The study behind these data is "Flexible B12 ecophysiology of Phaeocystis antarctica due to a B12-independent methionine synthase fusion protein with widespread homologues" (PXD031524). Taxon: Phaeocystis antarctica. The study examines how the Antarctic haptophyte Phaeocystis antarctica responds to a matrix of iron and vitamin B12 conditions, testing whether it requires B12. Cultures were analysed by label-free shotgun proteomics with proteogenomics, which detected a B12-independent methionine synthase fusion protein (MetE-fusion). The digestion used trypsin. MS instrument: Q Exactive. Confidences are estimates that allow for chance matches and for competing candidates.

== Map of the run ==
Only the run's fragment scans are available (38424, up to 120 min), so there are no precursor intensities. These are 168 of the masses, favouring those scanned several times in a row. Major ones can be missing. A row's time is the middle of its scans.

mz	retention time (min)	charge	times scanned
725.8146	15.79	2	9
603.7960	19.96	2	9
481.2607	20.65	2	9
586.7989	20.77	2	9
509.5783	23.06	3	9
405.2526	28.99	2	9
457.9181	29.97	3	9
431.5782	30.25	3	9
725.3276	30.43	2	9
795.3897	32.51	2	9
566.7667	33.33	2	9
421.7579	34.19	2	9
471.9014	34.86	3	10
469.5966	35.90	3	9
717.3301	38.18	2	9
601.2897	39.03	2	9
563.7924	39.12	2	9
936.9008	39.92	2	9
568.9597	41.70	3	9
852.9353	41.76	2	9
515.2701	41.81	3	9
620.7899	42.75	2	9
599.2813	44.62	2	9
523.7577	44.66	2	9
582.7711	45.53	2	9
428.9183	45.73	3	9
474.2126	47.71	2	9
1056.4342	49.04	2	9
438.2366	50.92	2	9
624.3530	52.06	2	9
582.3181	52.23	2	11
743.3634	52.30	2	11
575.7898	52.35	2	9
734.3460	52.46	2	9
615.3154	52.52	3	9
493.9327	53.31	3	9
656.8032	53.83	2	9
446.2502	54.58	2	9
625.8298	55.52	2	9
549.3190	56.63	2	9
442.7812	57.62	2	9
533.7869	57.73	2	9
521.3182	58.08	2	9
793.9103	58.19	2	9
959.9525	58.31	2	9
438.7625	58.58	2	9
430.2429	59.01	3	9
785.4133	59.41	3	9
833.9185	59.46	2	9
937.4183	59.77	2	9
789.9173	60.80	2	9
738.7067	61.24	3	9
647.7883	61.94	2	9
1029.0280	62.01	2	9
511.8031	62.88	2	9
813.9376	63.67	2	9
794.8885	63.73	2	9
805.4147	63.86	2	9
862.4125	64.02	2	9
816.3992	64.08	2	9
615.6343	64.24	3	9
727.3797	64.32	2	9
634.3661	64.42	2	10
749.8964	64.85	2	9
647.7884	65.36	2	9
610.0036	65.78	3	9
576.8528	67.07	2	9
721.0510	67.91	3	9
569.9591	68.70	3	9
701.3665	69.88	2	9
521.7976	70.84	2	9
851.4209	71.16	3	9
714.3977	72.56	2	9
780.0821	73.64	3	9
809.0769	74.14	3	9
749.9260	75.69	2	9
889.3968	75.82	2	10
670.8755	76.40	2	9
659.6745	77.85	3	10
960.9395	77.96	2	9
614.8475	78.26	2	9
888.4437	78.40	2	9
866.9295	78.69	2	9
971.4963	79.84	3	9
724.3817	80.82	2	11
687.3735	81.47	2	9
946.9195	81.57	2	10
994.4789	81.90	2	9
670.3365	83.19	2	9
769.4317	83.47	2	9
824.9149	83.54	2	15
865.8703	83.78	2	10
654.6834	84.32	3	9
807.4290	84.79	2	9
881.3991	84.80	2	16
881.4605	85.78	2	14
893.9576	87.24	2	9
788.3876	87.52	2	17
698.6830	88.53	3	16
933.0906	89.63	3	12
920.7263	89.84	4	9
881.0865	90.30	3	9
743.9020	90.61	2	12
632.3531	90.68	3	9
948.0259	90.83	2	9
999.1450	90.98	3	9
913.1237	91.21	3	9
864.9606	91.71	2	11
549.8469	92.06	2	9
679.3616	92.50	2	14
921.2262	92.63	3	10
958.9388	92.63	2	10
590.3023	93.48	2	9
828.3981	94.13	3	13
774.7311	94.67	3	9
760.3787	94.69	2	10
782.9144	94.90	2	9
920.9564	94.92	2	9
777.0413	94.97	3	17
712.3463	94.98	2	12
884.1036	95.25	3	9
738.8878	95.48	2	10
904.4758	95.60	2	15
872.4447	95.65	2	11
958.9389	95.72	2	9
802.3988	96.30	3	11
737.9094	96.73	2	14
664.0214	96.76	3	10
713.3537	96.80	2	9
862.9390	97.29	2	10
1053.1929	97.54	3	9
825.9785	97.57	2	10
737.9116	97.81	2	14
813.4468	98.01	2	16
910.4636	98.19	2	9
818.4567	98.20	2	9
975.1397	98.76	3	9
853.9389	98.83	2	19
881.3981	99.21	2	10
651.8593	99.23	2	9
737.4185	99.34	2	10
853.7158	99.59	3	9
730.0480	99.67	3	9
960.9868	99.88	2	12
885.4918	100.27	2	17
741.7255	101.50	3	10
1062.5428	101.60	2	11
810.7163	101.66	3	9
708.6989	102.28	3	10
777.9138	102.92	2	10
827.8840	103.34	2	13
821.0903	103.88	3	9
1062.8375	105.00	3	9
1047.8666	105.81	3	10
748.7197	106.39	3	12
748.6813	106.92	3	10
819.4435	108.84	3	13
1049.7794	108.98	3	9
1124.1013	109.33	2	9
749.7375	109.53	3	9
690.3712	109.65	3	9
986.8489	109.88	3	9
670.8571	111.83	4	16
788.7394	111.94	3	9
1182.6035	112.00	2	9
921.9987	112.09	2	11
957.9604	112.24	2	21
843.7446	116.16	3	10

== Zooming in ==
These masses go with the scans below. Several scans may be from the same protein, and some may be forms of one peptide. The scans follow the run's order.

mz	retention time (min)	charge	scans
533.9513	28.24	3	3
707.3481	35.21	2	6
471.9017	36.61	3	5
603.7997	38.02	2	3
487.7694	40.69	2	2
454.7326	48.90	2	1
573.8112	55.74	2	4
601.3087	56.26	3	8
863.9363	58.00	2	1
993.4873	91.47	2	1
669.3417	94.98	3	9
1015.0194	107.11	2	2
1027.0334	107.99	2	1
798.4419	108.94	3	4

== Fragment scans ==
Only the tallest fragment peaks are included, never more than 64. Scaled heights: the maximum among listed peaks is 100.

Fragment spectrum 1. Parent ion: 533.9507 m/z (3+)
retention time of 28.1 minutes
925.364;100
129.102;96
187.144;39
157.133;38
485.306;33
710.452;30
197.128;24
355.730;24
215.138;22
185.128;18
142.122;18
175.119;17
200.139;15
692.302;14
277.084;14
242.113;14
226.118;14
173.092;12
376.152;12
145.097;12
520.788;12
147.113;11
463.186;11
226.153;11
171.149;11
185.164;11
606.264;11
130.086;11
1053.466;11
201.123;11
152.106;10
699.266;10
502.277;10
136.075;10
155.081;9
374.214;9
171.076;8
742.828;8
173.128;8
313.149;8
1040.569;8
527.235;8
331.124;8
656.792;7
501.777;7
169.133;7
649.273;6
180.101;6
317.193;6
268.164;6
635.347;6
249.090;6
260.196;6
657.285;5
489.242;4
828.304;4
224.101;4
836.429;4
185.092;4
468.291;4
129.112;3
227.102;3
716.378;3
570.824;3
Interpreted peaks:
- y1-18, 129.102
- y1-17, 130.086
- y1, 147.113
- a2, 157.133
- b2, 185.128
- y2, 260.196
- b3-64, 268.164
- internal SQD, 331.124
- y6(2+), 355.730
- internal M[Oxidation]EV, 376.152
- internal M[Oxidation]EVS, 463.186
- y4, 485.306
- y9(2+), 520.788
- y6, 710.452
- y9, 1040.569
Candidates:
1) ALM[Oxidation]EVSQDPKPQIK 90%

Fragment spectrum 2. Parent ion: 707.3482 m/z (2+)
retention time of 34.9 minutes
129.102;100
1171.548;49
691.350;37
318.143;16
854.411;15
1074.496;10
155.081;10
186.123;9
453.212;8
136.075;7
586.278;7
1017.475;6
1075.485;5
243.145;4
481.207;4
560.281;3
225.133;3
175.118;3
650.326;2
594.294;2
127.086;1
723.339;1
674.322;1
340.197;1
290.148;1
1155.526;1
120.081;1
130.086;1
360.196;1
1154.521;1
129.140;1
Interpreted peaks:
- imm. F, 120.081
- internal PG-28, 127.086
- imm. Y, 136.075
- internal PG, 155.081
- y1, 175.118
- internal GK, 186.123
- b3-18, 225.133
- b3, 243.145
- internal PGY, 318.143
- b4, 340.197
- y3, 360.196
- internal PGYY, 481.207
- b6, 560.281
- y10(2+), 586.278
- y5, 594.294
- y11(2+), 650.326
- y6-17, 674.322
- y6, 691.350
- b7, 723.339
- y7, 854.411
- y8, 1017.475
- y9, 1074.496
- y10-17, 1154.521
- y10-17 M+1, 1155.526
- y10, 1171.548
Candidates:
1) GGKPGYYPSFQGR 99%

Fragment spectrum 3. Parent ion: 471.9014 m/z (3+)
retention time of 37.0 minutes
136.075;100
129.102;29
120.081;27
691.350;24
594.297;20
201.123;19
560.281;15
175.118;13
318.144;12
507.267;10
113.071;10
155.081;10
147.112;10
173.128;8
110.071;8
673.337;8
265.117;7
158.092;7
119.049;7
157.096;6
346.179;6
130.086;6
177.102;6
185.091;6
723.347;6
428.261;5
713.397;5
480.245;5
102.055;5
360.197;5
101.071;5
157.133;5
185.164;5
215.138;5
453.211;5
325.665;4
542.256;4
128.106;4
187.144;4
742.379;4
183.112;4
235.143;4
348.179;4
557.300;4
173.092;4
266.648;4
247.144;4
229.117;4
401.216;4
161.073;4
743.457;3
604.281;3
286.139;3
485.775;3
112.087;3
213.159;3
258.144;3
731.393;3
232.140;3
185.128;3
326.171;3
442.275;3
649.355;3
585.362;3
Same neutral mass as scan 2, at another charge, but 2 min later. The peaks in common include scan 2's b6, b7, y1, y3, y5 and y6.
Interpreted peaks:
- imm. Q, 101.071
- imm. R-17, 112.087
- b3-18(2+), 113.071
- imm. F, 120.081
- imm. Y, 136.075
- internal PG, 155.081
- internal PS-28, 157.096
- y1-17, 158.092
- y1, 175.118
- internal PS, 185.091
- y2, 232.140
- internal PGY, 318.144
- y6(2+), 346.179
- y3, 360.197
- y4, 507.267
- b6, 560.281
- y5, 594.297
- y6-18, 673.337
- y6, 691.350
- b7, 723.347
Candidates:
1) GGKPGYYPSFQGR 99%

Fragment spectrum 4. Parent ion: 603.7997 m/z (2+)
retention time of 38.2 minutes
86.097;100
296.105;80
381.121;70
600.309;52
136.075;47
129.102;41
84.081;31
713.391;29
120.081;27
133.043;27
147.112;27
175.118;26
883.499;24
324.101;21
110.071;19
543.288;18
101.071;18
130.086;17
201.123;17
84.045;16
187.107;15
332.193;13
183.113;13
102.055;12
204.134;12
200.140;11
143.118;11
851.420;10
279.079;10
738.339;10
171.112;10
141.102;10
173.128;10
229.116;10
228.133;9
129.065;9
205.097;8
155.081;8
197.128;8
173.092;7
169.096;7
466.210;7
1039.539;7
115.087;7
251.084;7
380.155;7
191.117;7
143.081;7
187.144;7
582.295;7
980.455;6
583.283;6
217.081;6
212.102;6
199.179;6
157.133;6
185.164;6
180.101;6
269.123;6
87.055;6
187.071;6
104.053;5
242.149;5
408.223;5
Interpreted peaks:
- imm. K-17, 84.081
- imm. L/I, 86.097
- imm. N, 87.055
- internal GA-28, 101.071
- internal GA, 129.065
- y1-18, 129.102
- y1-17, 130.086
- a1, 133.043
- imm. Y, 136.075
- internal GL-28, 143.118
- y1, 147.112
- internal GP, 155.081
- internal GL, 171.112
- y2-17, 187.107
- y2, 204.134
- internal PN, 212.102
- internal GPN, 269.123
- a2, 296.105
- b2, 324.101
- y4, 332.193
- b3, 381.121
- y6, 543.288
- y7-17, 583.283
- y7, 600.309
- y8, 713.391
- y10, 883.499
Candidates:
1) C[Carbamidomethyl]YGLIGPNGAGK 99%

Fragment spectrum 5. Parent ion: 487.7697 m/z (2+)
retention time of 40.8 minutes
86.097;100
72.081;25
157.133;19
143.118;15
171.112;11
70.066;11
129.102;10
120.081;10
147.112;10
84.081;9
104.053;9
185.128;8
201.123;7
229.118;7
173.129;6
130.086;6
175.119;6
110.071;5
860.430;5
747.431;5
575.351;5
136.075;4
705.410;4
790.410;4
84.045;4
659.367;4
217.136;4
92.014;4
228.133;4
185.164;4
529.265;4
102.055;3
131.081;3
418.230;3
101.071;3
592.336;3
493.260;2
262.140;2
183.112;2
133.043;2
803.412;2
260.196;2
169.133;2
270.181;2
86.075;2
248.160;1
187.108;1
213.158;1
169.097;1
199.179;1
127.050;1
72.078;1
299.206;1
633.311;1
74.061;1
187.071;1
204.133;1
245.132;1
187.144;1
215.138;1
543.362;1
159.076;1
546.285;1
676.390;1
Interpreted peaks:
- imm. E-18, 84.045
- imm. K-17, 84.081
- imm. L/I, 86.097
- imm. E, 102.055
- y1-18, 129.102
- y1-17, 130.086
- a2, 143.118
- y1, 147.112
- b2, 171.112
- internal LD-28, 201.123
- b3, 228.133
- internal LD, 229.118
- y2, 260.196
- y5, 633.311
- y7, 803.412
- y8, 860.430
Candidates:
1) LGGLDEELK isolated at M+1 65%
2) another sequence or form 35%

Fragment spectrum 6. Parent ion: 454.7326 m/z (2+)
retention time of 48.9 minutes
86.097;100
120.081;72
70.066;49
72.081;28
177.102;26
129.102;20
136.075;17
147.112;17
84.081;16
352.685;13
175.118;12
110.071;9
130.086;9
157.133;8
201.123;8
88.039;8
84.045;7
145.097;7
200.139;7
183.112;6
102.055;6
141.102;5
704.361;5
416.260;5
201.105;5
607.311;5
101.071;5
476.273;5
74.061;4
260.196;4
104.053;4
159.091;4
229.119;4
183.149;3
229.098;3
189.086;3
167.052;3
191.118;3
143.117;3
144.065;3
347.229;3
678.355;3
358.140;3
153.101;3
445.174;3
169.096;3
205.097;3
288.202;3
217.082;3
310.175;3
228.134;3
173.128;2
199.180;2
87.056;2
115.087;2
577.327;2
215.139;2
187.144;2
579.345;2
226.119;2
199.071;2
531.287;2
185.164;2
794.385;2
Interpreted peaks:
- imm. P, 70.066
- imm. E-18, 84.045
- imm. K-17, 84.081
- imm. L/I, 86.097
- imm. E, 102.055
- imm. M, 104.053
- imm. F, 120.081
- y1-18, 129.102
- y1-17, 130.086
- y1, 147.112
- internal SL-28, 173.128
- a2, 177.102
- internal SL-18, 183.112
- internal ES-28, 189.086
- internal ES-18, 199.071
- internal PM-28, 201.105
- internal SL, 201.123
- b2, 205.097
- internal ES, 217.082
- internal PM, 229.098
- y2, 260.196
- y3, 347.229
- y6(2+), 352.685
- internal PME, 358.140
- internal PMES, 445.174
- y4, 476.273
- y5, 607.311
- y6, 704.361
Candidates:
1) GFPMESLK 99%

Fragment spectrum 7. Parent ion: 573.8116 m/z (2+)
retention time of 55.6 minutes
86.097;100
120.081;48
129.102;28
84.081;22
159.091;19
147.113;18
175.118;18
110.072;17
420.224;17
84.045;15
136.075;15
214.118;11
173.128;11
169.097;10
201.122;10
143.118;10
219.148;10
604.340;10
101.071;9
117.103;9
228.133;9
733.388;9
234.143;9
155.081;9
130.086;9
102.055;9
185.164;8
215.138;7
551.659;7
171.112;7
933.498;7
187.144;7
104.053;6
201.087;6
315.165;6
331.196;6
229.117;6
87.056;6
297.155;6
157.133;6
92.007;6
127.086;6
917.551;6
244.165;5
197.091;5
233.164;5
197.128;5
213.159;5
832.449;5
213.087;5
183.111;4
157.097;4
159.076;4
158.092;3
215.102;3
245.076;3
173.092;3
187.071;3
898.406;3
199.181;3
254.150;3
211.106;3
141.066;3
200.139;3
Interpreted peaks:
- imm. E-18, 84.045
- imm. K-17, 84.081
- imm. L/I, 86.097
- imm. N, 87.056
- imm. E, 102.055
- y1-18, 129.102
- y1-17, 130.086
- y1, 147.113
- imm. W, 159.091
- b2-17, 197.091
- b2, 214.118
- y2, 234.143
- b3-18, 297.155
- b3, 315.165
- y3, 420.224
- y5, 604.340
- y6, 733.388
- y7, 832.449
- y8, 933.498
Candidates:
1) VNTVEAIWSK 99%

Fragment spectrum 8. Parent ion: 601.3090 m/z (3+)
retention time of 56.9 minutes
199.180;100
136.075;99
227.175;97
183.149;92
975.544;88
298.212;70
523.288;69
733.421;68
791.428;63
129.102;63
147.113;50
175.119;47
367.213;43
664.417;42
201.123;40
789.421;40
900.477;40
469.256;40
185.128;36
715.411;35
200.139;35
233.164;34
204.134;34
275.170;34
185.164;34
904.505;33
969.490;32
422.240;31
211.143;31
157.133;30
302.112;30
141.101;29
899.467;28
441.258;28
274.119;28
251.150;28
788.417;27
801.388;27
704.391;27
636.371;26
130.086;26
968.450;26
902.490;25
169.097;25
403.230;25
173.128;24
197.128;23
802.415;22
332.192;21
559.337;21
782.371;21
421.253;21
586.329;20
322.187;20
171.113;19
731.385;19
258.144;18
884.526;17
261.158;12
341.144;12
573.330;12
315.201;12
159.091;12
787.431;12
Interpreted peaks:
- y1-18, 129.102
- y1-17, 130.086
- y1, 147.113
- y2, 204.134
- a2, 233.164
- y3-17, 258.144
- b2, 261.158
- y3, 275.170
- b3, 332.192
- y7(2+), 367.213
- y4, 422.240
- a4, 441.258
- b4, 469.256
- y5, 523.288
- y6, 636.371
- y7-18, 715.411
- y7, 733.421
- b7, 782.371
- b9, 968.450
Candidates:
1) LFAHPSEEGTPITFAGK 99%

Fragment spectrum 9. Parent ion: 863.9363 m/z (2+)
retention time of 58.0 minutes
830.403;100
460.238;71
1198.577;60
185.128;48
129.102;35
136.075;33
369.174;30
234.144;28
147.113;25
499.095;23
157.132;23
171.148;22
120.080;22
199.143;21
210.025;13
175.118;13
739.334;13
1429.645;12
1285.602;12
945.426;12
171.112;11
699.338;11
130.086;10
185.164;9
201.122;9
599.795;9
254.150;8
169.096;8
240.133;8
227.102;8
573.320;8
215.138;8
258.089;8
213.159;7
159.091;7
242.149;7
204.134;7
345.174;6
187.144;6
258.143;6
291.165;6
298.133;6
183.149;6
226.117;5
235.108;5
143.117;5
Interpreted peaks:
- y1-18, 129.102
- y1-17, 130.086
- internal LG-28, 143.117
- y1, 147.113
- a2, 157.132
- internal LG, 171.112
- b2, 185.128
- internal PE, 227.102
- y2, 234.144
- internal LGS-18, 240.133
- internal PGV, 254.150
- internal PC[Carbamidomethyl], 258.089
- internal LGS, 258.143
- y3-18, 345.174
- internal PGVD, 369.174
- y4, 460.238
- y5, 573.320
- y11(2+), 599.795
- y7, 830.403
- y8, 945.426
- y11, 1198.577
- y12, 1285.602
- y14, 1429.645
Candidates:
1) ALLGSSPGVDPC[Carbamidomethyl]LPESK 99%

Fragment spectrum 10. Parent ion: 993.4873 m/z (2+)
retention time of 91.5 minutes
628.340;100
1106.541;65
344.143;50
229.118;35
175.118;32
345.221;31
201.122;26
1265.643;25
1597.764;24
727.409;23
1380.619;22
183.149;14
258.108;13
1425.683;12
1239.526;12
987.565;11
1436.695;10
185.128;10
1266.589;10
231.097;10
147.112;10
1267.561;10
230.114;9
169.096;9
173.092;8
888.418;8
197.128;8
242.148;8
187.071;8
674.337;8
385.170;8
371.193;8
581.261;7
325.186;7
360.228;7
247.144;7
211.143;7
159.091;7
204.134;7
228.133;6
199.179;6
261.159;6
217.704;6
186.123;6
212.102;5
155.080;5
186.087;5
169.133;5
Interpreted peaks:
- y1, 175.118
- b3-18, 258.108
- y3, 345.221
- internal FLV, 360.228
- b4-18, 371.193
- y6, 628.340
- y7, 727.409
- y9, 987.565
- y11, 1265.643
- y12, 1425.683
- y14, 1597.764
Candidates:
1) TSSLATC[Carbamidomethyl]YDFLVPADGLR 90%

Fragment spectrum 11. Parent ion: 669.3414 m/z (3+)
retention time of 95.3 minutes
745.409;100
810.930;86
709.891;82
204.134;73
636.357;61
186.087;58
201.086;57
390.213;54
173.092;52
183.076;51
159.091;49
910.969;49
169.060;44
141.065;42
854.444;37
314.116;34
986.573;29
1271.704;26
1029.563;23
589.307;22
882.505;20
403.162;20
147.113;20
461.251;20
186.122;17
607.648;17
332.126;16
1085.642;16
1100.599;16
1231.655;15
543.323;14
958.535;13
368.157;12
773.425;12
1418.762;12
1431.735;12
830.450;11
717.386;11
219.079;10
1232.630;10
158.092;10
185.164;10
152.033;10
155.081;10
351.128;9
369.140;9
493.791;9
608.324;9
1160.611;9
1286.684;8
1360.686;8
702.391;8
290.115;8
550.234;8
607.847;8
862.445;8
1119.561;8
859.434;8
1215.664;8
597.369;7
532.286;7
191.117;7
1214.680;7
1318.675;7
Interpreted peaks: no ion series assigned
Candidates: not identified

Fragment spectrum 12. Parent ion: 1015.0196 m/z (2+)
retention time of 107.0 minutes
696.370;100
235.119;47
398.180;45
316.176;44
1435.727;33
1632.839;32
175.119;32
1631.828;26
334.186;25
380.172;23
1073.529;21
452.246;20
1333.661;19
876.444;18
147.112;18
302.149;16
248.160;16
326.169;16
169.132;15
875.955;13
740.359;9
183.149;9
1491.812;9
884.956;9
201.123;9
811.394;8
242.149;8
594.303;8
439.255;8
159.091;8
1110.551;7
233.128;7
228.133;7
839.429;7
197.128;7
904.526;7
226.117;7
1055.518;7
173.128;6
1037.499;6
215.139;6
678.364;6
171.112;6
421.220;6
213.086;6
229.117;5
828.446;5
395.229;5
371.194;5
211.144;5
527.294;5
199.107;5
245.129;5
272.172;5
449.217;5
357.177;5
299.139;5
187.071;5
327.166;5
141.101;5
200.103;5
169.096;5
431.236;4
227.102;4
Interpreted peaks:
- y1, 147.112
- imm. W, 159.091
- internal PV-28, 169.132
- internal PL-28, 183.149
- internal PV, 197.128
- internal LD-28, 201.123
- internal PL, 211.144
- internal DP, 213.086
- internal LD, 229.117
- a2, 233.128
- internal PH, 235.119
- internal PF, 245.129
- y2, 248.160
- internal PFG, 302.149
- internal PLD, 326.169
- internal HPV, 334.186
- b3-18, 380.172
- y3, 395.229
- b3, 398.180
- internal PHPV, 431.236
- internal PLDL, 439.255
- internal PFGF, 449.217
- y4, 452.246
- b5, 594.303
- y6-18, 678.364
- y6, 696.370
- internal PLDLWD, 740.359
- y7, 811.394
- y15-18(2+), 875.955
- y15-17(2+), 876.444
- y15(2+), 884.956
- y9, 1110.551
- b11, 1333.661
- y12, 1435.727
- y14, 1631.828
- y14 M+1, 1632.839
Candidates:
1) YPHPVPLDLWDPFGFTK 90%

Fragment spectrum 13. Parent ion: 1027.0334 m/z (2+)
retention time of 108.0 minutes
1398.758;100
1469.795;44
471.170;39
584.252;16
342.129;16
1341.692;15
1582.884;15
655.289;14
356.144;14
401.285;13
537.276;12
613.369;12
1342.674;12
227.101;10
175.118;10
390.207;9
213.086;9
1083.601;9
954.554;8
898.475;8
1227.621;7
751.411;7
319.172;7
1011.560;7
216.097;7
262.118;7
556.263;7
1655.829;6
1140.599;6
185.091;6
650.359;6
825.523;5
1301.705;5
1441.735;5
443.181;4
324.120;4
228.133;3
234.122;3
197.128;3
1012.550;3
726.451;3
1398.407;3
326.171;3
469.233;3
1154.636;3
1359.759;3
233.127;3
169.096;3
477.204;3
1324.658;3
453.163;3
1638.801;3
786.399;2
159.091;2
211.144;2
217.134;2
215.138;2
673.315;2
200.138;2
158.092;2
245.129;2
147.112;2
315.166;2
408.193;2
Interpreted peaks:
- y1-17, 158.092
- internal AP, 169.096
- y1, 175.118
- a2, 185.091
- internal LP, 211.144
- b2, 213.086
- internal PF-28, 217.134
- internal PE, 227.101
- internal PF, 245.129
- b3-18, 324.120
- internal LPD, 326.171
- b3, 342.129
- internal PEE, 356.144
- y3, 401.285
- b4-18, 453.163
- b4, 471.170
- a5, 556.263
- b5, 584.252
- y5, 613.369
- b6, 655.289
- internal PFAEEV, 673.315
- y6, 726.451
- y7, 825.523
- y8, 954.554
- y9, 1083.601
- y10, 1154.636
- y11, 1301.705
- y12, 1398.758
- y13, 1469.795
- y14, 1582.884
Candidates:
1) DPEEIAPFAEEVLPDLIR 90%

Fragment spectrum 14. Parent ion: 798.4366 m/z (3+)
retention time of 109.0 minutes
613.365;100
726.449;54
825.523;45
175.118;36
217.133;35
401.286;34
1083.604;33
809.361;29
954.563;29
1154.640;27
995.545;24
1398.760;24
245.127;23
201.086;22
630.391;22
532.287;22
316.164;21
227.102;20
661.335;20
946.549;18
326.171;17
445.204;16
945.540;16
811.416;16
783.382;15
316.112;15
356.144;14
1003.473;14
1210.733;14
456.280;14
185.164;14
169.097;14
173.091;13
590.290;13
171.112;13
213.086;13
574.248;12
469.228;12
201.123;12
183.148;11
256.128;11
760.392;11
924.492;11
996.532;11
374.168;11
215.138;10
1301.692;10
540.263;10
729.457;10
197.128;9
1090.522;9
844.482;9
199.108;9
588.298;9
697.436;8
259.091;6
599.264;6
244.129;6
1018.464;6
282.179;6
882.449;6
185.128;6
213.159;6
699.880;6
Relative to scan 13, the neutral mass is about 340.24 Da heavier. Shared peaks include scan 13's y3, y5, y6, y7, y8, y9, y10 and y12. Moved by the same mass: scan 13's b4 to 811.416 (b7 here), b5 to 924.492 (b8 here), b6 to 995.545 (b9 here).
Interpreted peaks:
- internal AP, 169.097
- internal AE-28, 173.091
- y1, 175.118
- internal IA, 185.128
- a2, 185.164
- internal PE-28, 199.108
- internal AE, 201.086
- internal DP, 213.086
- b2, 213.159
- internal PF-28, 217.133
- internal PE, 227.102
- internal KD, 244.129
- internal PF, 245.127
- internal EE, 259.091
- internal IAP, 282.179
- internal APF, 316.164
- internal LPD, 326.171
- internal PEE, 356.144
- y3, 401.286
- internal PFAE, 445.204
- b4, 456.280
- internal PEEI, 469.228
- internal PEEIA, 540.263
- internal PFAEE, 574.248
- y5, 613.365
- y12(2+), 699.880
- y6, 726.449
- b7, 811.416
- y7, 825.523
- b16-17(2+), 882.449
- b8, 924.492
- y8, 954.563
- b9, 995.545
- y9, 1083.604
- y10, 1154.640
- y12, 1398.760
Candidates:
1) LVKDPEEIAPFAEEVLPDLIR 99%

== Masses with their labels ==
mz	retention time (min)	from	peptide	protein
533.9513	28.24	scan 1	ALM[Oxidation]EVSQDPKPQIK	ABC transporter domain-containing protein (A0A7S0E200)
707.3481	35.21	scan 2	GGKPGYYPSFQGR	Chlorophyll a-b binding protein, chloroplastic (A0A7S0I1Q4)
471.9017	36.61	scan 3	GGKPGYYPSFQGR	Chlorophyll a-b binding protein, chloroplastic (A0A7S0I1Q4)
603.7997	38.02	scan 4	C[Carbamidomethyl]YGLIGPNGAGK	ABC transporter domain-containing protein (A0A7S0E200)
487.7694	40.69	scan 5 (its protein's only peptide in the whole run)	LGGLDEELK isolated at M+1 (uncertain)	V-type proton ATPase subunit C (A0A7S0ECA4), if the peptide is right (rests on one peptide)
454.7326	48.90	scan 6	GFPMESLK	Semialdehyde dehydrogenase NAD-binding domain-containing protein (A0A7S0I1P1)
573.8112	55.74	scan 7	VNTVEAIWSK	Histidine kinase/HSP90-like ATPase domain-containing protein (A0A7S0E610)
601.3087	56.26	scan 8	LFAHPSEEGTPITFAGK	Semialdehyde dehydrogenase NAD-binding domain-containing protein (A0A7S0I1P1)
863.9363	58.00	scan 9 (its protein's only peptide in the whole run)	ALLGSSPGVDPC[Carbamidomethyl]LPESK	Uncharacterized protein (A0A7S0EQ72) (rests on one peptide)
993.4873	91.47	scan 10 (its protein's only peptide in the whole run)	TSSLATC[Carbamidomethyl]YDFLVPADGLR	V-type proton ATPase subunit C (A0A7S0ECA4) (rests on one peptide)
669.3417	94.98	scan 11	no label	-
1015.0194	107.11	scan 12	YPHPVPLDLWDPFGFTK	Chlorophyll a-b binding protein, chloroplastic (A0A7S0I1Q4)
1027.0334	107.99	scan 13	DPEEIAPFAEEVLPDLIR	ABC transporter domain-containing protein (A0A7S0E200)
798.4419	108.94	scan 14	LVKDPEEIAPFAEEVLPDLIR	ABC transporter domain-containing protein (A0A7S0E200)

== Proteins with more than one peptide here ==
- Scans 1, 4, 13 and 14: 4 peptides of ABC transporter domain-containing protein (PANT1444_LOCUS2850, A0A7S0E200). These scans cover residues 171-184, 275-295 and 449-460 of its 566 residues.
- Scans 2, 3 and 12: 2 peptides of Chlorophyll a-b binding protein, chloroplastic (PANT1444_LOCUS19389, A0A7S0I1Q4). These scans cover residues 198-227 of its 228 residues.
- Scans 6 and 8: 2 peptides of Semialdehyde dehydrogenase NAD-binding domain-containing protein (PANT1444_LOCUS19411, A0A7S0I1P1). These scans cover residues 31-55 of its 236 residues.